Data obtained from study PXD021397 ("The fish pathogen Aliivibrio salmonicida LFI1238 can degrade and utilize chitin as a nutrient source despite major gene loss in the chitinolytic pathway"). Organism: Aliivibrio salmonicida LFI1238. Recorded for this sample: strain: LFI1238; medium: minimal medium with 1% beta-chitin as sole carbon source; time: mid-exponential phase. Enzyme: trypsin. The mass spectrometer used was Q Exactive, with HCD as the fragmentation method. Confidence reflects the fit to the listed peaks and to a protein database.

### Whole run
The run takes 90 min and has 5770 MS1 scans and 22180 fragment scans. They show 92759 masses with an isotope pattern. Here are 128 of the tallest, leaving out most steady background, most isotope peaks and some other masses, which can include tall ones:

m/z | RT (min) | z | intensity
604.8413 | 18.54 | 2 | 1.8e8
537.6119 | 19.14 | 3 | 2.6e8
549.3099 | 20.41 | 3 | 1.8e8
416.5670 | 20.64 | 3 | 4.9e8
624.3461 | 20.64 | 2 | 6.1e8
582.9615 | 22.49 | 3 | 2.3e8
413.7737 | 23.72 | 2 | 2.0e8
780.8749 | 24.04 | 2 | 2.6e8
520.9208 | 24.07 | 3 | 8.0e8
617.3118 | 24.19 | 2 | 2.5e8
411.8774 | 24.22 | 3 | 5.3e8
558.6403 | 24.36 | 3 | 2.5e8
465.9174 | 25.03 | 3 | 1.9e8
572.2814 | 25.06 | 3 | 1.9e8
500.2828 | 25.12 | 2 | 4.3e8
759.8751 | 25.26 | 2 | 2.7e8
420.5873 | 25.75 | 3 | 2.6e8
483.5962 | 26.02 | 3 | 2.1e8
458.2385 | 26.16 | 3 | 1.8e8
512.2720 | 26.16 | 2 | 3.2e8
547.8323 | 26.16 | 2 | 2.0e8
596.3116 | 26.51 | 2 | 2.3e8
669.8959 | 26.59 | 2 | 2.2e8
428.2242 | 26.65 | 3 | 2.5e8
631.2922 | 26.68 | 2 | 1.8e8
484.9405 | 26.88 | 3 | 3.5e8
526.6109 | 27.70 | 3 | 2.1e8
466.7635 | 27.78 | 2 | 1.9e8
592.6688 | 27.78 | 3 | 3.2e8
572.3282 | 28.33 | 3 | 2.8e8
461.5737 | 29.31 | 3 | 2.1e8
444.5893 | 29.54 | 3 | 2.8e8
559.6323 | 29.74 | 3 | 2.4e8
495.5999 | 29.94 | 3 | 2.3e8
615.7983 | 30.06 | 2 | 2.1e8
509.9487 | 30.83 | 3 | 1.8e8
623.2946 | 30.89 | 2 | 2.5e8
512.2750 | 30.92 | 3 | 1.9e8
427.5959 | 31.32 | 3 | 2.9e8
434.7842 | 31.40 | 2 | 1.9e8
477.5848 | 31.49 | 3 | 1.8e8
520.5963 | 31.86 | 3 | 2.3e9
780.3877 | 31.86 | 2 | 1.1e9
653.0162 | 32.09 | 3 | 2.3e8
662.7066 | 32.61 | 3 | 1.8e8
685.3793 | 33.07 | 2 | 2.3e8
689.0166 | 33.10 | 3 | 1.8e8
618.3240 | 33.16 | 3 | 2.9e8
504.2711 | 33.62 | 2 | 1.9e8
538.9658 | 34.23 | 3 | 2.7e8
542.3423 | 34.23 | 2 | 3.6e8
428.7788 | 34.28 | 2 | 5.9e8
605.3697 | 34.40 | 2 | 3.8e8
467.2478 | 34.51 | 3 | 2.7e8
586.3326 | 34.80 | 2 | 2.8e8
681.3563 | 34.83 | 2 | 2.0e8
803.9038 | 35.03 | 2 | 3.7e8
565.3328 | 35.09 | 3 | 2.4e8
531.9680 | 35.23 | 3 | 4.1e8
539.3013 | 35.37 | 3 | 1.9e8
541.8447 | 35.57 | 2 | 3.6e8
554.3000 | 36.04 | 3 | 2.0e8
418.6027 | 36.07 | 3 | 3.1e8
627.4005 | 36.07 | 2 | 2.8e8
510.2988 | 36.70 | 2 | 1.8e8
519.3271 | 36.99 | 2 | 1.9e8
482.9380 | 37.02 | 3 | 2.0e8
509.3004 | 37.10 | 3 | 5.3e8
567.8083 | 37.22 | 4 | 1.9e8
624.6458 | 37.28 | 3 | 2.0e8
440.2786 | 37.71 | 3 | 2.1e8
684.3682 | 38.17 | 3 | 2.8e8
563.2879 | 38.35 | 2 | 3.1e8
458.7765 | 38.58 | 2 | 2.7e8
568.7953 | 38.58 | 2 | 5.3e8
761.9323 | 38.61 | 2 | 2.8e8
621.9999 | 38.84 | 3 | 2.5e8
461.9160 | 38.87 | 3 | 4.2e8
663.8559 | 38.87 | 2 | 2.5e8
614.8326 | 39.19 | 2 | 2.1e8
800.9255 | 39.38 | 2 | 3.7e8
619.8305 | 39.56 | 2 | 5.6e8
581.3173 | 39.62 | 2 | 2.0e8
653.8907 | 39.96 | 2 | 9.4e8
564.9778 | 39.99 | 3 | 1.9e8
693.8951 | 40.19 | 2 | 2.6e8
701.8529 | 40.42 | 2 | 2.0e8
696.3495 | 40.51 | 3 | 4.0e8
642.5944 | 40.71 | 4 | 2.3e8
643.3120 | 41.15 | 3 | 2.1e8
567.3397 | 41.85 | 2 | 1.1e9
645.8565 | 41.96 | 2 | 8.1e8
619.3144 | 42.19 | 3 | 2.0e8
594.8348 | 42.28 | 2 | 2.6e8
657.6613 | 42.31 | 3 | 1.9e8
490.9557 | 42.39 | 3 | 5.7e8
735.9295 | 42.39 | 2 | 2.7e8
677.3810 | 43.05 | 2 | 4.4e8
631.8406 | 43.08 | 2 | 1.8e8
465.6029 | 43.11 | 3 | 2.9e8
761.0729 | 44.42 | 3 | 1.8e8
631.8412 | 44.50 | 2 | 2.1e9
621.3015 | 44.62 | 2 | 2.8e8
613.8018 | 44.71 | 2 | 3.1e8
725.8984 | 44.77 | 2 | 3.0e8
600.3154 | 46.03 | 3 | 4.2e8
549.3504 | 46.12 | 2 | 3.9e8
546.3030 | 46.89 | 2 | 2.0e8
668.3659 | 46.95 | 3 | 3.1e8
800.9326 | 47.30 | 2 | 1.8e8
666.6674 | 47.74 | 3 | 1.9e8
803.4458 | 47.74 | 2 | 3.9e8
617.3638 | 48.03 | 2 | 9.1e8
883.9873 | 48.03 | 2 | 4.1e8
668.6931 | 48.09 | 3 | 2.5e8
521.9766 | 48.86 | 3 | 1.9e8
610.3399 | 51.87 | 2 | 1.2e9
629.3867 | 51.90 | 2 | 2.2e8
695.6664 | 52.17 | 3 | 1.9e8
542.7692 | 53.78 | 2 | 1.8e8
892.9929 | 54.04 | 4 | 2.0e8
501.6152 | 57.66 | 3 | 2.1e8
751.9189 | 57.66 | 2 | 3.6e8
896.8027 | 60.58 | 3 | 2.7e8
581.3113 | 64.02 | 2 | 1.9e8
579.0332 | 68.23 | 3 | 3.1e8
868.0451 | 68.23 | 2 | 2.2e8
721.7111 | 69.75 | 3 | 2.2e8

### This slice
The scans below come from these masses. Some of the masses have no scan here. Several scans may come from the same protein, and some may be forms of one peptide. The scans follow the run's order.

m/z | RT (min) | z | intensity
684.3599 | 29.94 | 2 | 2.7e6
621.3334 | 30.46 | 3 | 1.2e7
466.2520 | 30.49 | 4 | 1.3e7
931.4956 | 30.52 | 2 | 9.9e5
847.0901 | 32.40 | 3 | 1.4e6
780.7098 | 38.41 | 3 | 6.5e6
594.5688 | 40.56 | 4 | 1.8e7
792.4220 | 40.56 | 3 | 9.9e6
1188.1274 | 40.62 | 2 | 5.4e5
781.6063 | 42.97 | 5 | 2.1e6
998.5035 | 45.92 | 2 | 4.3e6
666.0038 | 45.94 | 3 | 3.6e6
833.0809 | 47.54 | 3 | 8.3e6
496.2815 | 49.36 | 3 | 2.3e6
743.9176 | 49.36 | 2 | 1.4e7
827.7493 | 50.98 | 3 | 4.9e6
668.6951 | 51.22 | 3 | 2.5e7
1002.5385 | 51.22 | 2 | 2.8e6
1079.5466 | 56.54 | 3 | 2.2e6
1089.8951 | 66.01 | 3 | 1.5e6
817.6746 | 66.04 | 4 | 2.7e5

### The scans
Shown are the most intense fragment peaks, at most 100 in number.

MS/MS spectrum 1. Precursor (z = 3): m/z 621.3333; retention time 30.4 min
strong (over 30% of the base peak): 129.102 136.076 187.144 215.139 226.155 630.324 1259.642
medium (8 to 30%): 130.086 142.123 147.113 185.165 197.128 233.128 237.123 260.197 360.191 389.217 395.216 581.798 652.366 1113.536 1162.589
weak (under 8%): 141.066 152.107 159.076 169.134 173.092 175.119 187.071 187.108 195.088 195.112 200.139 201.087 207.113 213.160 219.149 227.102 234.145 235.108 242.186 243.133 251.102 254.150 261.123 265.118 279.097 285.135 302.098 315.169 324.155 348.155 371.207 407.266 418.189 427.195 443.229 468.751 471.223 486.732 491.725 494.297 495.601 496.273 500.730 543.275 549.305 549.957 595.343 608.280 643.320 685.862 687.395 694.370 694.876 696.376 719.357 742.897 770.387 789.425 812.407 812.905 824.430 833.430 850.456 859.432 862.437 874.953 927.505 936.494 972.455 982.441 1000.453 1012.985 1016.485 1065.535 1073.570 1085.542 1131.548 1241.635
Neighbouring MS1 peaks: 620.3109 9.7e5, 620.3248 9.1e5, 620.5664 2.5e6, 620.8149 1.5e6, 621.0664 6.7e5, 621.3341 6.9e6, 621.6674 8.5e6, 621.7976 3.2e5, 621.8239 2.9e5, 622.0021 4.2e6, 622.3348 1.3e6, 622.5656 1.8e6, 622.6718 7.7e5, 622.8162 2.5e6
Hits:
1) ITYPKPPEFHGTSFLK, almost certain
Matched peaks:
- y1-H2O+, 129.102
- y1-NH3+, 130.086
- Y immonium, 136.076
- internal GT-H2O, 141.066
- y1+, 147.113
- internal GT, 159.076
- a2+, 187.144
- internal HG, 195.088
- internal PP, 195.112
- b2-H2O+, 197.128
- internal SF-CO, 207.113
- b2+, 215.139
- internal PK, 226.155
- internal PE, 227.102
- internal YP-CO, 233.128
- internal SF, 235.108
- internal TY-CO, 237.123
- y2-H2O+, 242.186
- y2+, 260.197
- internal YP, 261.123
- internal TY, 265.118
- internal FH, 285.135
- internal PPE, 324.155
- b3-H2O+, 360.191
- internal YPK, 389.217
- y7++, 395.216
- y3+, 407.266
- y8++, 468.751
- internal PPEF, 471.223
- y4+, 494.297
- y13+++, 495.601
- internal PKPPE, 549.305
- y14+++, 549.957
- y10++, 581.798
- y5+, 595.343
- internal PPEFH, 608.280
- y11++, 630.324
- y6+, 652.366
- y12-NH3++, 685.862
- y12++, 694.370
- y12++ 13C, 694.876
- b13-H2O++, 719.357
- y13++, 742.897
- y7+, 789.425
- y14++, 824.430
- y15++, 874.953
- y8+, 936.494
- y9+, 1065.535
- b9+, 1073.570
- y10+, 1162.589
- y11-H2O+, 1241.635
- y11+, 1259.642

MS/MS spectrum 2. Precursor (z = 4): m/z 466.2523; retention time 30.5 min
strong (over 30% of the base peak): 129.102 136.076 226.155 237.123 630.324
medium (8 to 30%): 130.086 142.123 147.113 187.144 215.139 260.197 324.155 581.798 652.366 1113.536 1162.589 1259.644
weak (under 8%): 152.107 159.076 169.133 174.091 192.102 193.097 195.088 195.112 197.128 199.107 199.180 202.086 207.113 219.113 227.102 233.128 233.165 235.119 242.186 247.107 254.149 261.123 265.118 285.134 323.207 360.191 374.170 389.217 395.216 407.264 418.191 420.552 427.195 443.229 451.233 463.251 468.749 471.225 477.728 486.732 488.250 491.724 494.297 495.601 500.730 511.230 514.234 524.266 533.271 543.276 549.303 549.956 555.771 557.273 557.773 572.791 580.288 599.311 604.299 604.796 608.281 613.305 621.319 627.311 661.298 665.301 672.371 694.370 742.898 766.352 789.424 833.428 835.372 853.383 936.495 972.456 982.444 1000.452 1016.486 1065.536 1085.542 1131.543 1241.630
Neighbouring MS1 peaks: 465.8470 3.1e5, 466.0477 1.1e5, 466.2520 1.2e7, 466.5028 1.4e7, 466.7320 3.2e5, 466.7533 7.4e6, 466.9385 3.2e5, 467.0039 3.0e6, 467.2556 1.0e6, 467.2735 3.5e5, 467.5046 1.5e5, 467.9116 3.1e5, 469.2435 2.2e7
Same neutral mass as scan 1, at another charge and at about the same time. Shared peaks include that scan's y10+, y10++, y11+, y11++, y12++, y13++, y13+++ and y14+++.
Hits:
1) ITYPKPPEFHGTSFLK, almost certain
Matched peaks:
- y1-H2O+, 129.102
- y1-NH3+, 130.086
- Y immonium, 136.076
- y1+, 147.113
- internal GT, 159.076
- a2+, 187.144
- internal HG, 195.088
- internal PP, 195.112
- b2-H2O+, 197.128
- internal PE-CO, 199.107
- b2+, 215.139
- internal PK, 226.155
- internal PE, 227.102
- internal YP-CO, 233.128
- internal TY-CO, 237.123
- y2-H2O+, 242.186
- internal TY-H2O, 247.107
- y2+, 260.197
- internal YP, 261.123
- internal TY, 265.118
- internal FH, 285.134
- internal PKP, 323.207
- internal PPE, 324.155
- b3-H2O+, 360.191
- internal PEF, 374.170
- internal YPK, 389.217
- y7++, 395.216
- y3+, 407.264
- y11+++, 420.552
- y12+++, 463.251
- y8++, 468.749
- internal PPEF, 471.225
- y4+, 494.297
- y13+++, 495.601
- internal PEFH, 511.230
- y9-H2O++, 524.266
- y9++, 533.271
- internal PKPPE, 549.303
- y14+++, 549.956
- y10-H2O++, 572.791
- y10++, 581.798
- internal PPEFH, 608.281
- y11-H2O++, 621.319
- y11++, 630.324
- y6+, 652.366
- internal PPEFHG, 665.301
- y12++, 694.370
- y13++, 742.898
- y7+, 789.424
- y8+, 936.495
- y9+, 1065.536
- y10+, 1162.589
- y11-H2O+, 1241.630
- y11+, 1259.644

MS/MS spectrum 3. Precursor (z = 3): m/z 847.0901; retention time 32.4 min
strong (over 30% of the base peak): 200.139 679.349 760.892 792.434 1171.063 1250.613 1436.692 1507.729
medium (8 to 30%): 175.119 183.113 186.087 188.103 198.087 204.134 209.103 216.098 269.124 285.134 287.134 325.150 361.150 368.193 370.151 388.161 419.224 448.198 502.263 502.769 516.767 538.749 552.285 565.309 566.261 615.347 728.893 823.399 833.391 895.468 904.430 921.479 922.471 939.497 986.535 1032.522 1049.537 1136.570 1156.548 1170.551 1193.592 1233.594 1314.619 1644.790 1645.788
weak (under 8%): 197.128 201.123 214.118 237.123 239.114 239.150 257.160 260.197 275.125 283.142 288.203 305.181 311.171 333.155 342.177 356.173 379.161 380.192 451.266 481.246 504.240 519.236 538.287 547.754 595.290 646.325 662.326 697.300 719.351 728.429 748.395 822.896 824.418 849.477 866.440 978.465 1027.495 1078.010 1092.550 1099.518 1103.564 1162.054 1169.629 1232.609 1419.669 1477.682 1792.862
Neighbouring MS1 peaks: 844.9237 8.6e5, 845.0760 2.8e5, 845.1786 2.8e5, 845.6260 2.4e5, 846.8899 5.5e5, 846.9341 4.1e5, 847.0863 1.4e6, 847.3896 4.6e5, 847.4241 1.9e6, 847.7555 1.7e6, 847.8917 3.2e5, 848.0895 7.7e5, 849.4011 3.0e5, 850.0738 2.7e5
Hits:
1) AKGQTVYFHAWGGSQEINNYLR, almost certain
Matched peaks:
- y1+, 175.119
- b2-NH3+, 183.113
- internal GQ, 186.087
- b2+, 200.139
- internal TV, 201.123
- internal HA, 209.103
- b3-H2O+, 239.150
- b3+, 257.160
- internal GQT-H2O, 269.124
- internal FH, 285.134
- internal GQT, 287.134
- y2+, 288.203
- internal INN, 342.177
- internal FHA, 356.173
- b4-NH3+, 368.193
- internal WGGS, 388.161
- internal YFH, 448.198
- y3+, 451.266
- b9++, 516.767
- internal YFHA, 519.236
- b10++, 552.285
- y4+, 565.309
- y5-NH3+, 662.326
- y5+, 679.349
- b7+, 748.395
- y6+, 792.434
- y14++, 822.896
- y14++ 13C, 823.399
- b8+, 895.468
- y7+, 921.479
- y17++, 1027.495
- b9+, 1032.522
- y8+, 1049.537
- b10+, 1103.564
- y9+, 1136.570
- y20-NH3++, 1162.054
- y20++, 1170.551
- y20++ 13C, 1171.063
- y10+, 1193.592
- y11-H2O+, 1232.609
- y11-NH3+, 1233.594
- y11+, 1250.613
- y12-NH3+, 1419.669
- y12+, 1436.692
- y13+, 1507.729
- y14+, 1644.790
- y14+ 13C, 1645.788
Likely also present: NTYGTGC(cam)FLLM(ox)NTGK/2 at m/z 846.89, with y2+ 204.134, b2+ 216.098, y3+ 305.181, b3+ 379.161, y4+ 419.224, y5+ 566.261, y8+ 939.497, y10+ 1156.548, y12+ 1314.619, y13+ 1477.682

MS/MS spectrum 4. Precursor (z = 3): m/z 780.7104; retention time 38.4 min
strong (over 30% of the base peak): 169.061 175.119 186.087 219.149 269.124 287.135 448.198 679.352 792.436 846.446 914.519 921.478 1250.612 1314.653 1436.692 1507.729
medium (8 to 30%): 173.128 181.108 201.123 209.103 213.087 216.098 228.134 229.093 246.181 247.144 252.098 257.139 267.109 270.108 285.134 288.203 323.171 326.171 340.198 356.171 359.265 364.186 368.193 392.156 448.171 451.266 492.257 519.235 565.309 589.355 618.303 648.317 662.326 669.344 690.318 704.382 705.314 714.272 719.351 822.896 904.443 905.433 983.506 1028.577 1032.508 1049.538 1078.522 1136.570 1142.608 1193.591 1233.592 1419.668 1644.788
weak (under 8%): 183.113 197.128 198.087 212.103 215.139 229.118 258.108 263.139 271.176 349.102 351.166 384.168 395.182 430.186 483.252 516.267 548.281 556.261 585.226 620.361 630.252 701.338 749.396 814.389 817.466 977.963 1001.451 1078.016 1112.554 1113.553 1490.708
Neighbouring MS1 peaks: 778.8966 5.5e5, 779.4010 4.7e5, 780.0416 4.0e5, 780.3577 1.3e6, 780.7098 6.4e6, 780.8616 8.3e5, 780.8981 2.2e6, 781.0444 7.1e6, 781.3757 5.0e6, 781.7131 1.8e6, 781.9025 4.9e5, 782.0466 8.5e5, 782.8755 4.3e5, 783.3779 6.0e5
Compared with scan 3, the neutral mass is about 199.14 Da lighter. Recurring here: that scan's y8+, y9+, y10+, y11+, y12+, y13+, y14+ and y14++.
Hits:
1) GQTVYFHAWGGSQEINNYLR, almost certain
Matched peaks:
- b2-NH3+, 169.061
- internal TV-CO, 173.128
- y1+, 175.119
- internal HA-CO, 181.108
- internal TV-H2O, 183.113
- b2+, 186.087
- internal SQ-H2O, 198.087
- internal TV, 201.123
- internal HA, 209.103
- internal SQ, 216.098
- internal IN, 228.134
- internal NN, 229.093
- internal FH-CO, 257.139
- internal QE, 258.108
- internal VY, 263.139
- b3-H2O+, 269.124
- b3-NH3+, 270.108
- y2-NH3+, 271.176
- internal FH, 285.134
- b3+, 287.135
- y2+, 288.203
- internal FHA, 356.171
- internal TVY, 364.186
- b4-H2O+, 368.193
- internal NNY, 392.156
- internal HAW, 395.182
- internal YFH, 448.198
- y3+, 451.266
- y8-H2O++, 516.267
- internal YFHA, 519.235
- y4-NH3+, 548.281
- y4+, 565.309
- y5-NH3+, 662.326
- y5+, 679.352
- y6+, 792.436
- y14-NH3++, 814.389
- y14++, 822.896
- y7+, 921.478
- y16++, 977.963
- y8-NH3+, 1032.508
- y8+, 1049.538
- y18++, 1078.016
- y18++ 13C, 1078.522
- y9+, 1136.570
- y10+, 1193.591
- y11-NH3+, 1233.592
- y11+, 1250.612
- y12+, 1436.692
- y13-NH3+, 1490.708
- y13+, 1507.729
- y14+, 1644.788
Likely also present: FVGDNNPLDTELVK/2 at m/z 780.90, with y2+ 246.181, b2+ 247.144, y3+ 359.265, y5+ 589.355, y6+ 704.382, y7+ 817.466, y8+ 914.519, y10+ 1142.608, y12+ 1314.653

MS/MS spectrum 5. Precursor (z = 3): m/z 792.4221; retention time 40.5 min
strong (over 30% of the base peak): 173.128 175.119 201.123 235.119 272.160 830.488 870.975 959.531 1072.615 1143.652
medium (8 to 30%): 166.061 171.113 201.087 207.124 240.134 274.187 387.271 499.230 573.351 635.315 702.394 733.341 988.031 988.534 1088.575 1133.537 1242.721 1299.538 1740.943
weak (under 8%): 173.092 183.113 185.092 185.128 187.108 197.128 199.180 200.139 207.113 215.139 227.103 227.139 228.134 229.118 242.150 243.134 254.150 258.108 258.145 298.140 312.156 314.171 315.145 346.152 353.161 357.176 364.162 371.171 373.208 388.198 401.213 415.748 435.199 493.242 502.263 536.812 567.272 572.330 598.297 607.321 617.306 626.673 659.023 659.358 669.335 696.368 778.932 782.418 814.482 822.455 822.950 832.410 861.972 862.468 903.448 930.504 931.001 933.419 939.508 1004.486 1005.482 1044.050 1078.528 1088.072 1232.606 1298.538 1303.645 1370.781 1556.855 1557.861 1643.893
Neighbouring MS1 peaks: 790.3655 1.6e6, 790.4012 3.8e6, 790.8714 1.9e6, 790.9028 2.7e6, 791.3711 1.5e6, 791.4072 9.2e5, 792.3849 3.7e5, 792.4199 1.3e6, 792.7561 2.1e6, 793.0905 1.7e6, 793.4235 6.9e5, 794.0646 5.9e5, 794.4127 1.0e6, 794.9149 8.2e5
Hits:
1) SLAEPHPSWQVALEKEWLVR, almost certain
Matched peaks:
- internal VA, 171.113
- internal AE-CO, 173.092
- a2+, 173.128
- y1+, 175.119
- b2-H2O+, 183.113
- internal PS, 185.092
- internal LA, 185.128
- internal QV-CO, 200.139
- internal AE, 201.087
- b2+, 201.123
- internal PH-CO, 207.124
- internal LE-CO, 215.139
- internal EP, 227.103
- internal QV, 228.134
- internal PH, 235.119
- internal EK-H2O, 240.134
- internal LE, 243.134
- b3-H2O+, 254.150
- internal EK, 258.145
- b3+, 272.160
- y2+, 274.187
- internal AEP, 298.140
- internal LAE, 314.171
- internal WQ, 315.145
- internal EPH-H2O, 346.152
- internal PSW-H2O, 353.161
- internal EPH, 364.162
- internal PSW, 371.171
- y3+, 387.271
- y6++, 415.748
- internal AEPH, 435.199
- internal PSWQ, 499.230
- y8++, 536.812
- b10++, 567.272
- y9++, 572.330
- y4+, 573.351
- internal PSWQV, 598.297
- a6+, 607.321
- b6-H2O+, 617.306
- b6+, 635.315
- internal PSWQVA, 669.335
- y5+, 702.394
- internal PHPSWQ, 733.341
- y12++, 778.932
- y13++, 822.455
- y13++ 13C, 822.950
- y6+, 830.488
- y14-H2O++, 861.972
- y14-NH3++, 862.468
- y14++, 870.975
- y15-H2O++, 930.504
- y15-H2O++ 13C, 931.001
- y15++, 939.508
- y7+, 959.531
- y16++, 988.031
- y16++ 13C, 988.534
- b9+, 1005.482
- y8+, 1072.615
- y18++, 1088.072
- y18++ 13C, 1088.575
- b10+, 1133.537
- y9+, 1143.652
- b11+, 1232.606
- y10+, 1242.721
- b12+, 1303.645
- y11+, 1370.781
- y12+, 1556.855
- y12+ 13C, 1557.861
- y13+, 1643.893
- y14+, 1740.943

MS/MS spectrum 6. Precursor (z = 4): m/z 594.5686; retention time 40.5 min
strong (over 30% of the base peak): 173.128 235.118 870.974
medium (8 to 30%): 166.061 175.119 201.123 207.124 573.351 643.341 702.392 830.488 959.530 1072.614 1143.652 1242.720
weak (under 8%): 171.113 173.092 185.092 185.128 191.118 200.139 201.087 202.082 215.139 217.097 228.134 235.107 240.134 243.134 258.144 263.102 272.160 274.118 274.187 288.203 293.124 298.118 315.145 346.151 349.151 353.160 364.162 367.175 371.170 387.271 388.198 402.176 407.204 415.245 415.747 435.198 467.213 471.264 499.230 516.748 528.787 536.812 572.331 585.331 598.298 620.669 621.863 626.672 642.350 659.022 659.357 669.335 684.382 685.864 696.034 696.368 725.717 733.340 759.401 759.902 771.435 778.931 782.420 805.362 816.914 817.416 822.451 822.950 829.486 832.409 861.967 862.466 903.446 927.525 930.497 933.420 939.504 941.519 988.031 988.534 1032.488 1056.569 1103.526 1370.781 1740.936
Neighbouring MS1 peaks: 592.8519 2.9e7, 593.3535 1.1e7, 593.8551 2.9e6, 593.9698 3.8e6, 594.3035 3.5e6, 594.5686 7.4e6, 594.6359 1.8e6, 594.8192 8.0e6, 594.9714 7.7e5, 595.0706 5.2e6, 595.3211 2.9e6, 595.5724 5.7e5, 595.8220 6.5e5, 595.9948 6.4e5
Same neutral mass as scan 5, in a different charge state and at about the same time. Recurring here: that scan's y10+, y11+, y12++, y13++, y14+, y14++, y15++ and y16++.
Hits:
1) SLAEPHPSWQVALEKEWLVR, almost certain
Matched peaks:
- internal VA, 171.113
- internal AE-CO, 173.092
- a2+, 173.128
- y1+, 175.119
- internal PS, 185.092
- internal LA, 185.128
- internal QV-CO, 200.139
- internal AE, 201.087
- b2+, 201.123
- internal PH-CO, 207.124
- internal LE-CO, 215.139
- internal QV, 228.134
- internal PH, 235.118
- internal EK-H2O, 240.134
- internal LE, 243.134
- internal EK, 258.144
- b3+, 272.160
- internal SW, 274.118
- y2+, 274.187
- internal WQ, 315.145
- internal EPH-H2O, 346.151
- internal PSW-H2O, 353.160
- internal EPH, 364.162
- internal PSW, 371.170
- y3+, 387.271
- internal SWQ, 402.176
- y6++, 415.747
- internal AEPH, 435.198
- y7-H2O++, 471.264
- internal PSWQ, 499.230
- y8++, 536.812
- y9++, 572.331
- y4+, 573.351
- internal PSWQV, 598.298
- y10++, 621.863
- y15+++, 626.672
- y16+++, 659.022
- y16+++ 13C, 659.357
- internal PSWQVA, 669.335
- y5-H2O+, 684.382
- y5+, 702.392
- y18+++, 725.717
- internal PHPSWQ, 733.340
- y12++, 778.931
- y13++, 822.451
- y13++ 13C, 822.950
- y6+, 830.488
- y14-H2O++, 861.967
- y14-NH3++, 862.466
- y14++, 870.974
- y15-H2O++, 930.497
- y15++, 939.504
- y7-H2O+, 941.519
- y7+, 959.530
- y16++, 988.031
- y16++ 13C, 988.534
- y8+, 1072.614
- y9+, 1143.652
- y10+, 1242.720
- y11+, 1370.781
- y14+, 1740.936

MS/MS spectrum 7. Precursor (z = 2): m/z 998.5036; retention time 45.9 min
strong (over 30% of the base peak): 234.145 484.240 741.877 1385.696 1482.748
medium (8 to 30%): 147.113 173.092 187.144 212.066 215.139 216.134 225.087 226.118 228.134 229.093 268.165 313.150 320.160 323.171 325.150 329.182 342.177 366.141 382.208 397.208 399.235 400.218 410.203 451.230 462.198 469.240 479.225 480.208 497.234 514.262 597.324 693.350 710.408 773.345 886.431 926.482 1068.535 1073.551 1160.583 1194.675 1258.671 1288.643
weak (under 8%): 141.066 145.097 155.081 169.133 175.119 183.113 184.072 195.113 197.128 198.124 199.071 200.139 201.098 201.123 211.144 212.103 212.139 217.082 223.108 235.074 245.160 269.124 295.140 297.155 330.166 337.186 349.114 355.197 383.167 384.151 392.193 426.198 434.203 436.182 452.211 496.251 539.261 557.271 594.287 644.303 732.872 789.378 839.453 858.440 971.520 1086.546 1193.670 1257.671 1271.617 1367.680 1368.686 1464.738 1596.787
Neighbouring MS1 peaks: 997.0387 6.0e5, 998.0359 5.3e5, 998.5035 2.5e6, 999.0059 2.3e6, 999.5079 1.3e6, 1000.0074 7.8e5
Hits:
1) ATLNNPPQSFSELLSYSK, almost certain
Matched peaks:
- a2+, 145.097
- y1+, 147.113
- b2-H2O+, 155.081
- b2+, 173.092
- internal LS-H2O, 183.113
- internal TL-CO, 187.144
- internal PP, 195.113
- internal TL-H2O, 197.128
- internal PQ-CO, 198.124
- internal SE-H2O, 199.071
- internal LN-CO, 200.139
- internal NN-CO, 201.098
- internal LS, 201.123
- internal NP, 212.103
- internal TL, 215.139
- y2-H2O+, 216.134
- internal SE, 217.082
- internal PQ, 226.118
- internal LN, 228.134
- internal NN, 229.093
- y2+, 234.145
- b3-H2O+, 268.165
- internal PQS-H2O, 295.140
- internal PQS, 313.150
- internal PPQ, 323.171
- internal TLN, 329.182
- internal SEL, 330.166
- internal LNN, 342.177
- b4-H2O+, 382.208
- y3+, 397.208
- b4+, 400.218
- internal PPQS, 410.203
- y4+, 484.240
- b5-H2O+, 496.251
- b5-NH3+, 497.234
- b5+, 514.262
- internal PPQSF, 557.271
- b6-NH3+, 594.287
- y5+, 597.324
- internal PPQSFS, 644.303
- y12++, 693.350
- y6+, 710.408
- y13-H2O++, 732.872
- y13++, 741.877
- y7+, 839.453
- y8+, 926.482
- y9+, 1073.551
- y10+, 1160.583
- y11-NH3+, 1271.617
- y11+, 1288.643
- y12-H2O+, 1367.680
- y12-H2O+ 13C, 1368.686
- y12+, 1385.696
- y13-H2O+, 1464.738
- y13+, 1482.748
- y14+, 1596.787

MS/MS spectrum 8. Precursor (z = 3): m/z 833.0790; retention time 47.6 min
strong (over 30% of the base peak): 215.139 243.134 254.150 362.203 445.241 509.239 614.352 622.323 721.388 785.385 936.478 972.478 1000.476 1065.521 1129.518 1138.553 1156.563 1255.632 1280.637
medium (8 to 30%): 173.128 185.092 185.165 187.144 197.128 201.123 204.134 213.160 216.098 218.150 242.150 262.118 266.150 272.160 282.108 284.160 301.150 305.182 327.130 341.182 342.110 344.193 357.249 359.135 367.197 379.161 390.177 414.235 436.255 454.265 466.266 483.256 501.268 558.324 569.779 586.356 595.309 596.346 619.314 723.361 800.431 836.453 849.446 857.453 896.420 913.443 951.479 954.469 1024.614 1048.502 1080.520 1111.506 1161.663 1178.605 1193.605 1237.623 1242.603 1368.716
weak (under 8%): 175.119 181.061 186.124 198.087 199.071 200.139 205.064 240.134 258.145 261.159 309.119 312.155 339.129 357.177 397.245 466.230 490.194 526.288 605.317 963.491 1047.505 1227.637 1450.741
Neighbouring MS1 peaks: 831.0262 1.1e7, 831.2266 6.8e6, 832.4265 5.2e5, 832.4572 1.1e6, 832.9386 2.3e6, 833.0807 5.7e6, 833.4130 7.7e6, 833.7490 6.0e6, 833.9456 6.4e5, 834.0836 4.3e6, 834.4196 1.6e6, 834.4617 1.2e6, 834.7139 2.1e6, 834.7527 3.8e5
Hits:
1) KGDLSIWGDPSVLESQYLM(ox)GSAK, almost certain
Matched peaks:
- internal PS, 185.092
- internal VL-CO, 185.165
- b2+, 186.124
- internal SQ-H2O, 198.087
- y2-H2O+, 200.139
- y2-NH3+, 201.123
- internal M(ox)G, 205.064
- internal VL, 213.160
- internal SQ, 216.098
- y2+, 218.150
- internal LE, 243.134
- internal PSV-H2O, 266.150
- internal PSV, 284.160
- b3+, 301.150
- y3+, 305.182
- y4-H2O+, 344.193
- internal WGD, 359.135
- y4+, 362.203
- internal SQY, 379.161
- internal PSVL, 397.245
- b4+, 414.235
- y5-CH4SO+, 445.241
- b5-H2O+, 483.256
- b5+, 501.268
- y5+, 509.239
- internal PSVLE, 526.288
- y6-CH4SO+, 558.324
- b11-H2O++, 569.779
- a6+, 586.356
- b6-H2O+, 596.346
- b6+, 614.352
- b12-H2O++, 619.314
- y6+, 622.323
- y7-CH4SO+, 721.388
- y7+, 785.385
- b7+, 800.431
- y8-CH4SO+, 849.446
- b8+, 857.453
- y8-NH3+, 896.420
- y8+, 913.443
- y9-CH4SO+, 936.478
- b9-H2O+, 954.469
- b9+, 972.478
- y9+, 1000.476
- y10-CH4SO+, 1065.521
- y10-H2O+, 1111.506
- y10+, 1129.518
- b11-H2O+, 1138.553
- b11+, 1156.563
- y11-CH4SO+, 1178.605
- a12+, 1227.637
- b12-H2O+, 1237.623
- y11+, 1242.603
- b12+, 1255.632
- b13+, 1368.716
Likely also present: LTGISIEDLQEVYGK/2 at m/z 832.94, with y2+ 204.134, b2+ 215.139, b3+ 272.160, y3+ 367.197, y4+ 466.266, y5+ 595.309, y7+ 836.453, y8+ 951.479, y9+ 1080.520, y10+ 1193.605, y11+ 1280.637, y13+ 1450.741

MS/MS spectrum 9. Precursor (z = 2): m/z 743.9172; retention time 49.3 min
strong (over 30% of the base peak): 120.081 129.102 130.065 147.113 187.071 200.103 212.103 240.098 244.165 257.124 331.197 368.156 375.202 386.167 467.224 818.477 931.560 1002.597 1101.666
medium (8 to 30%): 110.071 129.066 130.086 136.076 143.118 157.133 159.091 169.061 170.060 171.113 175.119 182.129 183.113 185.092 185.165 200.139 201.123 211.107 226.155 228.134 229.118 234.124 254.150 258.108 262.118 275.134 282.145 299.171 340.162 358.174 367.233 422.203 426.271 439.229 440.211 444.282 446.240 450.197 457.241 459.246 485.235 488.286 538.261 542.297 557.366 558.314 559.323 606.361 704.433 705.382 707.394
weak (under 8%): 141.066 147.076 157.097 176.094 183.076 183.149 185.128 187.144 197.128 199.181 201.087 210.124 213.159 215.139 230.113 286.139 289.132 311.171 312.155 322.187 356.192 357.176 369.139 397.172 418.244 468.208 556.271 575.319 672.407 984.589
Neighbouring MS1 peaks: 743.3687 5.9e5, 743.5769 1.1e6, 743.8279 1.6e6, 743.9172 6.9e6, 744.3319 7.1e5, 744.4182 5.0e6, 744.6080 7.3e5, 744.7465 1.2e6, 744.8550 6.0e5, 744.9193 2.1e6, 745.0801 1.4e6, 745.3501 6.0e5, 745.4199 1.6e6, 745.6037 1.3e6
Hits:
1) EGAQVAINFLLSPK, almost certain
Matched peaks:
- F immonium, 120.081
- internal GA, 129.066
- y1-H2O+, 129.102
- y1-NH3+, 130.086
- internal VA-CO, 143.118
- y1+, 147.113
- internal SP-CO, 157.097
- internal AI-CO, 157.133
- b2-H2O+, 169.061
- internal VA, 171.113
- internal LS-H2O, 183.113
- internal SP, 185.092
- internal AI, 185.128
- b2+, 187.071
- internal AQ, 200.103
- internal QV-CO, 200.139
- internal LS, 201.123
- y2-H2O+, 226.155
- internal QV, 228.134
- a3+, 230.113
- internal NF-CO, 234.124
- b3-H2O+, 240.098
- y2+, 244.165
- internal GAQ, 257.124
- b3+, 258.108
- internal NF, 262.118
- internal AQV, 299.171
- y3+, 331.197
- internal GAQV, 356.192
- a4+, 358.174
- b4-H2O+, 368.156
- b4-NH3+, 369.139
- internal INF, 375.202
- b4+, 386.167
- y4-H2O+, 426.271
- y4+, 444.282
- internal AINF, 446.240
- a5+, 457.241
- b5-H2O+, 467.224
- b5-NH3+, 468.208
- b5+, 485.235
- internal INFL, 488.286
- b6-H2O+, 538.261
- b6+, 556.271
- y5+, 557.366
- y11-H2O++, 606.361
- y6+, 704.433
- y7+, 818.477
- y8+, 931.560
- y9-H2O+, 984.589
- y9+, 1002.597
- y10+, 1101.666

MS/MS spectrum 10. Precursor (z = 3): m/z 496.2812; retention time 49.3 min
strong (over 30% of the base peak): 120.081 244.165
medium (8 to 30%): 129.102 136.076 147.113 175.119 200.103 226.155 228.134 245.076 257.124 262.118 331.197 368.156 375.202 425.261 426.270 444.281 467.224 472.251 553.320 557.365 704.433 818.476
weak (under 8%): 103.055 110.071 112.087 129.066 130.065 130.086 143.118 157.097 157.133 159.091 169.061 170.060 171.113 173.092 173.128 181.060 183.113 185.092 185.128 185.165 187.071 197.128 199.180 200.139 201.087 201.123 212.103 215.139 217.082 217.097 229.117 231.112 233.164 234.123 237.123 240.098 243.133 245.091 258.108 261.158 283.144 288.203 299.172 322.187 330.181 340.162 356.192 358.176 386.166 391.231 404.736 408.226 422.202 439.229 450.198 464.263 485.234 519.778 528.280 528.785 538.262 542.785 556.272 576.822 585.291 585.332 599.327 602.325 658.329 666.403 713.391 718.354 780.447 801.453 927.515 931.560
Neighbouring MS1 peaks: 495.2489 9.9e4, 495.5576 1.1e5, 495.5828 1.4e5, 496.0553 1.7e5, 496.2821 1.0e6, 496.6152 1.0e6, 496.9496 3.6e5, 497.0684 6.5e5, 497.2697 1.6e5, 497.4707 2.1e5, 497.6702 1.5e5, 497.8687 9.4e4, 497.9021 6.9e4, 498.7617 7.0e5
The same neutral mass as scan 9, at another charge and at about the same time. Shared peaks include scan 9's y1+, y2+, y3+, y4+, y5+, y6+, y7+ and y8+.
Hits:
1) EGAQVAINFLLSPK, almost certain
Matched peaks:
- F immonium, 120.081
- internal GA, 129.066
- y1-H2O+, 129.102
- y1-NH3+, 130.086
- internal VA-CO, 143.118
- y1+, 147.113
- y3-H2O++, 157.097
- internal AI-CO, 157.133
- b2-H2O+, 169.061
- internal VA, 171.113
- internal LS-CO, 173.128
- internal LS-H2O, 183.113
- internal SP, 185.092
- internal AI, 185.128
- b2+, 187.071
- internal AQ, 200.103
- internal QV-CO, 200.139
- internal LS, 201.123
- y2-H2O+, 226.155
- internal QV, 228.134
- internal FL-CO, 233.164
- internal NF-CO, 234.123
- b3-H2O+, 240.098
- y2+, 244.165
- internal GAQ, 257.124
- b3+, 258.108
- internal FL, 261.158
- internal NF, 262.118
- internal AQV, 299.172
- y3+, 331.197
- internal GAQV, 356.192
- b4-H2O+, 368.156
- internal INF, 375.202
- b4+, 386.166
- y4-H2O+, 426.270
- y4+, 444.281
- b5-H2O+, 467.224
- b5+, 485.234
- a6+, 528.280
- b6-H2O+, 538.262
- b6+, 556.272
- y5+, 557.365
- y6+, 704.433
- y7-NH3+, 801.453
- y7+, 818.476
- y8+, 931.560

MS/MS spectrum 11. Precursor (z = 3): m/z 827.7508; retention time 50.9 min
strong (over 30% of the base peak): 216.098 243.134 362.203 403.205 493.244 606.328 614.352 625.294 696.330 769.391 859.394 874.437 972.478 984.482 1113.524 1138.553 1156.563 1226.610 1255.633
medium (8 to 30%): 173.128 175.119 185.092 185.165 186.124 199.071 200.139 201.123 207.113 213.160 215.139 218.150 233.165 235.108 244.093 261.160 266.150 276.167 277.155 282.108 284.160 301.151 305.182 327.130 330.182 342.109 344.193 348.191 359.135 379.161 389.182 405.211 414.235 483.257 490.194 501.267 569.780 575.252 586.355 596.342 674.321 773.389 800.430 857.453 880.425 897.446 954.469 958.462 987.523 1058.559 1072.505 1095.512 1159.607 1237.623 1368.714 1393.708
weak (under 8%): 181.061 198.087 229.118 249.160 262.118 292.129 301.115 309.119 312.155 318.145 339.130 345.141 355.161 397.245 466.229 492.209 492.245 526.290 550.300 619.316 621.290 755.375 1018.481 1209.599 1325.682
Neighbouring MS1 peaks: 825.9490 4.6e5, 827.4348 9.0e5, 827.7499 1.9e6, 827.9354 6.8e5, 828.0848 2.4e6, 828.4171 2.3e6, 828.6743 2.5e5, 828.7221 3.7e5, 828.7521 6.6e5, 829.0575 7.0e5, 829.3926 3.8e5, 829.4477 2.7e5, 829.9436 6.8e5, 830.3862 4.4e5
Against scan 8, this peptide measures about 15.98 Da lighter. Shared peaks include scan 8's b8+, b9+, b11+, b12+, b13+, y2+, y3+ and y4+. Shifted by that mass: that scan's y5+ to 493.244, y6+ to 606.328, y7+ to 769.391, y8+ to 897.446, y9+ to 984.482.
Hits:
1) KGDLSIWGDPSVLESQYLMGSAK, almost certain
Matched peaks:
- internal PS, 185.092
- internal VL-CO, 185.165
- b2+, 186.124
- internal SQ-H2O, 198.087
- y2-H2O+, 200.139
- y2-NH3+, 201.123
- internal VL, 213.160
- internal LE-CO, 215.139
- internal SQ, 216.098
- y2+, 218.150
- internal DL, 229.118
- internal LE, 243.134
- internal YL-CO, 249.160
- internal PSV-H2O, 266.150
- internal YL, 277.155
- internal PSV, 284.160
- internal QY, 292.129
- b3+, 301.151
- y3+, 305.182
- internal ESQ-H2O, 327.130
- y4-H2O+, 344.193
- internal ESQ, 345.141
- internal WGD, 359.135
- y4+, 362.203
- internal SQY, 379.161
- internal LMGS, 389.182
- internal PSVL, 397.245
- internal QYL, 405.211
- b4+, 414.235
- b5-H2O+, 483.257
- internal SQYL, 492.245
- y5+, 493.244
- b5+, 501.267
- internal PSVLE, 526.290
- b11-H2O++, 569.780
- a6+, 586.355
- b6-H2O+, 596.342
- y6+, 606.328
- b6+, 614.352
- b12-H2O++, 619.316
- y7+, 769.391
- b7+, 800.430
- b8+, 857.453
- y8-NH3+, 880.425
- y8+, 897.446
- b9-H2O+, 954.469
- b9+, 972.478
- y9+, 984.482
- y10-H2O+, 1095.512
- y10+, 1113.524
- b11-H2O+, 1138.553
- b11+, 1156.563
- y11+, 1226.610
- b12-H2O+, 1237.623
- b12+, 1255.633
- y12+, 1325.682
- b13+, 1368.714
Likely also present: IFSFTALTVVGDGNGR/2 at m/z 827.43, with y1+ 175.119, b2+ 261.160, b3+ 348.191, y4+ 403.205, y6+ 575.252, y7+ 674.321, y8+ 773.389, y9+ 874.437, y10+ 987.523, y11+ 1058.559, y12+ 1159.607, y14+ 1393.708

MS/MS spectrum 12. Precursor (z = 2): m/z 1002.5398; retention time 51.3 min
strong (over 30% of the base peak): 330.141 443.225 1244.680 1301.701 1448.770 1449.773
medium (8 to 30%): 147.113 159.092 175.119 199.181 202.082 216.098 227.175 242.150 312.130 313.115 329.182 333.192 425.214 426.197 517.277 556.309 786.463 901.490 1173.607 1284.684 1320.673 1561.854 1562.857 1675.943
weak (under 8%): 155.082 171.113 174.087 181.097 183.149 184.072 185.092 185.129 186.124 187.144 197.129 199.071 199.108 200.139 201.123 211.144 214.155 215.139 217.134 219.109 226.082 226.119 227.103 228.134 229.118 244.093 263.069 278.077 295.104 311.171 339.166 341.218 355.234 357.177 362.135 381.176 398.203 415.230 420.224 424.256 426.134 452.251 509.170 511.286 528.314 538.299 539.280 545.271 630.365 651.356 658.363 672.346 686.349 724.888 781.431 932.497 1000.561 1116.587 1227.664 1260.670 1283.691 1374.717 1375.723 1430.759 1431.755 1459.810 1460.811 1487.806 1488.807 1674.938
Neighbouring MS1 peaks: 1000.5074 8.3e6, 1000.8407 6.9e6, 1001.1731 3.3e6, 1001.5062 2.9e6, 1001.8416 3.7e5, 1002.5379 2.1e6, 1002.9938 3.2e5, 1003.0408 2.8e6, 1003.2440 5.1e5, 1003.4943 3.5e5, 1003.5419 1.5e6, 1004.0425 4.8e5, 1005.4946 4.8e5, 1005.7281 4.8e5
Hits:
1) NSQLLFGPFVDRLPSWK, almost certain
Matched peaks:
- y1+, 147.113
- internal GP, 155.082
- W immonium, 159.092
- a2+, 174.087
- internal LP-CO, 183.149
- b2-H2O+, 184.072
- internal PS, 185.092
- internal LL-CO, 199.181
- b2+, 202.082
- internal LP, 211.144
- internal QL-CO, 214.155
- internal SQ, 216.098
- internal LL, 227.175
- internal QL, 242.150
- internal SQL-H2O, 311.171
- b3-H2O+, 312.130
- b3-NH3+, 313.115
- internal SQL, 329.182
- b3+, 330.141
- y2+, 333.192
- internal QLL, 355.234
- a4+, 415.230
- y3+, 420.224
- b4-H2O+, 425.214
- b4-NH3+, 426.197
- b4+, 443.225
- y4+, 517.277
- a5+, 528.314
- b5-H2O+, 538.299
- b5-NH3+, 539.280
- b5+, 556.309
- y5+, 630.365
- y11++, 651.356
- b6-NH3+, 686.349
- y12++, 724.888
- y13++, 781.431
- y6+, 786.463
- y7+, 901.490
- y8+, 1000.561
- y10-NH3+, 1227.664
- y10+, 1244.680
- y11-H2O+, 1283.691
- y11-NH3+, 1284.684
- y11+, 1301.701
- b12+, 1374.717
- b12+ 13C, 1375.723
- y12-H2O+, 1430.759
- y12-NH3+, 1431.755
- y12+, 1448.770
- y12+ 13C, 1449.773
- a13+, 1459.810
- a13+ 13C, 1460.811
- b13+, 1487.806
- b13+ 13C, 1488.807
- y13+, 1561.854
- y13+ 13C, 1562.857
- y14+, 1674.938
- y14+ 13C, 1675.943

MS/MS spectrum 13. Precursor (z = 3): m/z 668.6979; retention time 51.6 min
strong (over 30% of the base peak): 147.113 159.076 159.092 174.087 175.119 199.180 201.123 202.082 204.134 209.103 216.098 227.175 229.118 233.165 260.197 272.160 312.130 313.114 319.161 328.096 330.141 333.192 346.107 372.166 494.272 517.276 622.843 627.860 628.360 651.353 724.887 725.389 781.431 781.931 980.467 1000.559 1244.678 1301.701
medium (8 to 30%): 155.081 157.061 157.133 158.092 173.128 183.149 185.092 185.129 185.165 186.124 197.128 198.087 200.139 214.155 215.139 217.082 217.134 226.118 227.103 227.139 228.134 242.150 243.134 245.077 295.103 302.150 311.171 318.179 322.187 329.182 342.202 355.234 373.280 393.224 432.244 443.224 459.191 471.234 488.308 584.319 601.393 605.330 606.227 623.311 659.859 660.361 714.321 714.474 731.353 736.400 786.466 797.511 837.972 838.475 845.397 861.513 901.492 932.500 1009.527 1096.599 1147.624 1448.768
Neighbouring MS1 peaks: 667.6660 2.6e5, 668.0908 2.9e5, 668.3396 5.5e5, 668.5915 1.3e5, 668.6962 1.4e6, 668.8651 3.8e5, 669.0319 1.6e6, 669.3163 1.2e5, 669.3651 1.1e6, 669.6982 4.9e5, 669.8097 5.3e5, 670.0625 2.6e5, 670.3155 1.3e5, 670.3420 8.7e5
Same neutral mass as scan 12, at another charge and at about the same time. Recurring here: scan 12's y7+, y8+, y10+, y11+, y11++, y12+, y12++ and y13++.
Hits:
1) NSQLLFGPFVDRLPSWK, almost certain
Matched peaks:
- y1+, 147.113
- W immonium, 159.092
- a2+, 174.087
- b2+, 202.082
- a3+, 302.150
- internal SQL-H2O, 311.171
- b3-H2O+, 312.130
- b3-NH3+, 313.114
- internal LFG, 318.179
- internal SQL, 329.182
- b3+, 330.141
- y2+, 333.192
- internal QLL, 355.234
- b4+, 443.224
- y4+, 517.276
- y10++, 622.843
- y11++, 651.353
- y12++, 724.887
- y12++ 13C, 725.389
- y13++, 781.431
- y13++ 13C, 781.931
- y6+, 786.466
- y14++, 837.972
- y14++ 13C, 838.475
- y7+, 901.492
- y8+, 1000.559
- y9+, 1147.624
- y10+, 1244.678
- y11+, 1301.701
- y12+, 1448.768

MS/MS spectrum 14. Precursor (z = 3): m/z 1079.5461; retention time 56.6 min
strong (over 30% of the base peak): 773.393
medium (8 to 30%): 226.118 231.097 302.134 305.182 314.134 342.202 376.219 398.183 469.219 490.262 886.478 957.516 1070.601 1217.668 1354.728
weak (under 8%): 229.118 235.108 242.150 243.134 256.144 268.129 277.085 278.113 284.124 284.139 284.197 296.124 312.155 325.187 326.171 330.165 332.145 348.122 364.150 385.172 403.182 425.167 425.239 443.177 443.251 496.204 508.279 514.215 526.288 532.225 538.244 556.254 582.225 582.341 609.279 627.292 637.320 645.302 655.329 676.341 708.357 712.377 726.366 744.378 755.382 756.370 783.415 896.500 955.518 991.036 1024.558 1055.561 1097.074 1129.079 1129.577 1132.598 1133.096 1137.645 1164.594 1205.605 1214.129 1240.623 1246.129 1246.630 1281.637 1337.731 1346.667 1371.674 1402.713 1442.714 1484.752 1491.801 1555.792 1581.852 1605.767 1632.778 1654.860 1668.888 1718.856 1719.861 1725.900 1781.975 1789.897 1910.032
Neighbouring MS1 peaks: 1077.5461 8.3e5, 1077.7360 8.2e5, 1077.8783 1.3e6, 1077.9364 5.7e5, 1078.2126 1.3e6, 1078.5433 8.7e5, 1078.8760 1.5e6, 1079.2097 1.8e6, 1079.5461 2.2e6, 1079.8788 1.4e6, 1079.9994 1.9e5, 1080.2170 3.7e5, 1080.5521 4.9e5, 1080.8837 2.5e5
Hits:
1) LVETTEAYAM(ox)EAGALSNIHFLAIPWNASAK isolated at M+2, almost certain
Matched peaks:
- internal VE, 229.118
- internal ET, 231.097
- internal AY, 235.108
- internal GAL, 242.150
- internal PW-CO, 256.144
- internal M(ox)E, 277.085
- internal TEA-H2O, 284.124
- internal PW, 284.139
- internal TEA, 302.134
- y3+, 305.182
- internal VET-H2O, 312.155
- internal ETT-H2O, 314.134
- internal VET, 330.165
- internal ETT, 332.145
- b3+, 342.202
- internal AM(ox)E, 348.122
- internal EAY, 364.150
- y4+, 376.219
- internal PWN, 398.183
- internal TTEA, 403.182
- b4-H2O+, 425.239
- b4+, 443.251
- internal PWNA, 469.219
- y5+, 490.262
- b5-H2O+, 526.288
- internal PWNAS, 556.254
- internal PWNASA, 627.292
- b6-H2O+, 655.329
- y6+, 676.341
- b7-H2O+, 726.366
- b7+, 744.378
- y7-H2O+, 755.382
- y7-NH3+, 756.370
- y7+, 773.393
- y8+, 886.478
- y18++, 955.518
- y9+, 957.516
- y19++, 991.036
- y20++, 1055.561
- y10+, 1070.601
- y21-CH4SO++, 1097.074
- y21++, 1129.079
- y21++ 13C, 1129.577
- y22-CH4SO++, 1132.598
- y22-CH4SO++ 13C, 1133.096
- y22++, 1164.594
- y23-CH4SO++, 1214.129
- y11+, 1217.668
- y23++, 1246.129
- y23++ 13C, 1246.630
- y24++, 1281.637
- y12+, 1354.728
- y14+, 1581.852
- y15+, 1668.888
- y16+, 1781.975
- y18+, 1910.032

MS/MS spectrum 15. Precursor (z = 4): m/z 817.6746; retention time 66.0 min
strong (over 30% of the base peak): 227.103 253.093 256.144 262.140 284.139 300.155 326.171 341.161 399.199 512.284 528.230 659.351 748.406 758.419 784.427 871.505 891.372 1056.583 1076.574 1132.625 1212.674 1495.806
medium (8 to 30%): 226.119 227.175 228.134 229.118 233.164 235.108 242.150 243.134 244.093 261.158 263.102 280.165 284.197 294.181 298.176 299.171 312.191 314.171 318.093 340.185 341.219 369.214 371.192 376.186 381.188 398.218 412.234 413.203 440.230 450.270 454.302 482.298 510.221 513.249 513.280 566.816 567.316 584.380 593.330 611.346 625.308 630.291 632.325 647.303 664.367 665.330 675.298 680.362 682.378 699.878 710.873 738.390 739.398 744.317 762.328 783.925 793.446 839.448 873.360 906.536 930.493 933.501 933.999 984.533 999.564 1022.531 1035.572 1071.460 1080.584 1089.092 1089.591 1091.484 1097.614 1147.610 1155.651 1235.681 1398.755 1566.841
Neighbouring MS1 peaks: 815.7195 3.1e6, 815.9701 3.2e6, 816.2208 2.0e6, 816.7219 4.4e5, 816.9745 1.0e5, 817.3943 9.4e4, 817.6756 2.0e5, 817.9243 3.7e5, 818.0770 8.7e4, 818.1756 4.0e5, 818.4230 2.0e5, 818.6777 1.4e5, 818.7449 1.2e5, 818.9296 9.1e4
Hits:
1) SLPIDSDFSEPTLGLEAPWGVGQLVFIHDK, highly likely
Matched peaks:
- y2+, 262.140
- b3-H2O+, 280.165
- internal LGL, 284.197
- b3+, 298.176
- internal GQL, 299.171
- internal GLE, 300.155
- internal PTL, 312.191
- internal LEA, 314.171
- internal DSD, 318.093
- internal PID, 326.171
- internal PWG, 341.161
- internal QLV, 341.219
- internal PTLG, 369.214
- internal GLEA, 371.192
- y3-H2O+, 381.188
- internal FIH, 398.218
- y3+, 399.199
- internal PIDS, 413.203
- internal PWGV, 440.230
- internal PTLGL, 482.298
- y4+, 512.284
- internal FIHD, 513.249
- internal PIDSD, 528.230
- internal PWGVGQ, 625.308
- y5+, 659.351
- internal PIDSDF, 675.298
- y12++, 699.878
- y13-H2O++, 739.398
- y13++, 748.406
- y6+, 758.419
- y14++, 783.925
- y14++ 13C, 784.427
- y15-H2O++, 839.448
- y7+, 871.505
- y17++, 933.501
- y17++ 13C, 933.999
- y8+, 999.564
- y9+, 1056.583
- y20-NH3++, 1080.584
- y20++, 1089.092
- y20++ 13C, 1089.591
- b10+, 1091.484
- y10+, 1155.651
- y11+, 1212.674
- y12+, 1398.755
- y13+, 1495.806
- y14+, 1566.841
Likely also present: GNWNLESLQDYPELLTEGVFK/3 at m/z 818.08, with y2+ 294.181, y4+ 450.270, y6+ 680.362, y7+ 793.446, y8+ 906.536, y9+ 1035.572, y10+ 1132.625

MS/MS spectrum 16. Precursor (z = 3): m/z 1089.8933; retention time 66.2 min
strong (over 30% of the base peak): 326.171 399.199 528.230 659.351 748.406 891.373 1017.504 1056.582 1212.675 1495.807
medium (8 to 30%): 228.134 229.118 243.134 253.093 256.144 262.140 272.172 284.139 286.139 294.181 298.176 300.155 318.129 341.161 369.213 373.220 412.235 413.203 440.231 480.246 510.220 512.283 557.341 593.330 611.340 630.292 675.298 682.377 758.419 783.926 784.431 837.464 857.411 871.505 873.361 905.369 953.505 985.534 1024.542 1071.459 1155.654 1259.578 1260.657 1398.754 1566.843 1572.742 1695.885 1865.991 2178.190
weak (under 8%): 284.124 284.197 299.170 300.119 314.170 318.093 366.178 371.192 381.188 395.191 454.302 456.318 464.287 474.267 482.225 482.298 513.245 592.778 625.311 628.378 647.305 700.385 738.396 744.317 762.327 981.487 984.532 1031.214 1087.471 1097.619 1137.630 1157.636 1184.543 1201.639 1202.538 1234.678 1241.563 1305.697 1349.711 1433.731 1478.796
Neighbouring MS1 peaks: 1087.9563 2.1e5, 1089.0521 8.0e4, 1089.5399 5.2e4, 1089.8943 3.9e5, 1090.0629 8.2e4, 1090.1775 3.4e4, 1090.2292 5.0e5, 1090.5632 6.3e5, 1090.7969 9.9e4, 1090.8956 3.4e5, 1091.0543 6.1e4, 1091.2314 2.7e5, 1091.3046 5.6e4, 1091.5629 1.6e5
The same neutral mass as scan 15, in a different charge state and at about the same time. The peaks in common include scan 15's y9+, y10+, y11+, y12+, y13+, y13++, y14+ and y14++.
Hits:
1) SLPIDSDFSEPTLGLEAPWGVGQLVFIHDK, almost certain
Matched peaks:
- y2+, 262.140
- internal LGL, 284.197
- b3+, 298.176
- internal GQL, 299.170
- internal GLE, 300.155
- internal LEA, 314.170
- internal DSD, 318.093
- internal PID, 326.171
- internal PWG, 341.161
- internal IHD, 366.178
- internal PTLG, 369.213
- internal GLEA, 371.192
- y3-H2O+, 381.188
- y3+, 399.199
- internal PIDS, 413.203
- internal PWGV, 440.231
- internal PTLGL, 482.298
- y4+, 512.283
- internal FIHD, 513.245
- internal PIDSD, 528.230
- internal PTLGLE, 611.340
- internal PWGVGQ, 625.311
- y5+, 659.351
- internal PIDSDF, 675.298
- y13++, 748.406
- y6+, 758.419
- y14++, 783.926
- y14++ 13C, 784.431
- b8-H2O+, 857.411
- y7+, 871.505
- y9+, 1056.582
- y10+, 1155.654
- y11+, 1212.675
- y12+, 1398.754
- y13+, 1495.807
- y14+, 1566.843
- y15+, 1695.885
- y17+, 1865.991

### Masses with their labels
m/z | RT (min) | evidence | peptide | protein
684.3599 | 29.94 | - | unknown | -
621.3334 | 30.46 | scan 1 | ITYPKPPEFHGTSFLK | Exported protein (B6EQY5)
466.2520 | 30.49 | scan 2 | ITYPKPPEFHGTSFLK | Exported protein (B6EQY5)
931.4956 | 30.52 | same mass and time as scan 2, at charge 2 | ITYPKPPEFHGTSFLK | Exported protein (B6EQY5)
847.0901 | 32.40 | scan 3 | AKGQTVYFHAWGGSQEINNYLR | Exported protein (B6EQY5)
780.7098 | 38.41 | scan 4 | GQTVYFHAWGGSQEINNYLR | Exported protein (B6EQY5)
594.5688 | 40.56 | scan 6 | SLAEPHPSWQVALEKEWLVR | Exported protein (B6EQY5)
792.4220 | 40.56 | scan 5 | SLAEPHPSWQVALEKEWLVR | Exported protein (B6EQY5)
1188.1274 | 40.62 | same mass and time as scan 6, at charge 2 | SLAEPHPSWQVALEKEWLVR | Exported protein (B6EQY5)
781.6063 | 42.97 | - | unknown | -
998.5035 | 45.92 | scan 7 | ATLNNPPQSFSELLSYSK | Exported protein (B6EQY5)
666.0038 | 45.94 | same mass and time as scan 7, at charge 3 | ATLNNPPQSFSELLSYSK | Exported protein (B6EQY5)
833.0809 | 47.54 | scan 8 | KGDLSIWGDPSVLESQYLM(ox)GSAK | Exported protein (B6EQY5)
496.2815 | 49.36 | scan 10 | EGAQVAINFLLSPK | Exported protein (B6EQY5)
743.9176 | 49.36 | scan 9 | EGAQVAINFLLSPK | Exported protein (B6EQY5)
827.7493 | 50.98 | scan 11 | KGDLSIWGDPSVLESQYLMGSAK | Exported protein (B6EQY5)
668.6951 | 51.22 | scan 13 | NSQLLFGPFVDRLPSWK | Exported protein (B6EQY5)
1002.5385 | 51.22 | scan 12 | NSQLLFGPFVDRLPSWK | Exported protein (B6EQY5)
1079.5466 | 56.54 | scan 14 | LVETTEAYAM(ox)EAGALSNIHFLAIPWNASAK isolated at M+2 | Exported protein (B6EQY5)
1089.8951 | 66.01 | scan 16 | SLPIDSDFSEPTLGLEAPWGVGQLVFIHDK | Exported protein (B6EQY5)
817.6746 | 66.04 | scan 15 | SLPIDSDFSEPTLGLEAPWGVGQLVFIHDK | Exported protein (B6EQY5)

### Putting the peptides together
- Scans 1, 2, 3, 4, 5, 6, 7, 8, 9, 10, 11, 12, 13, 14, 15 and 16: 10 peptides of Exported protein (VSAL_II0361, B6EQY5). These scans cover residues 30-51, 109-125, 130-177, 183-198, 281-324, 329-351 and 358-377 of its 380 residues.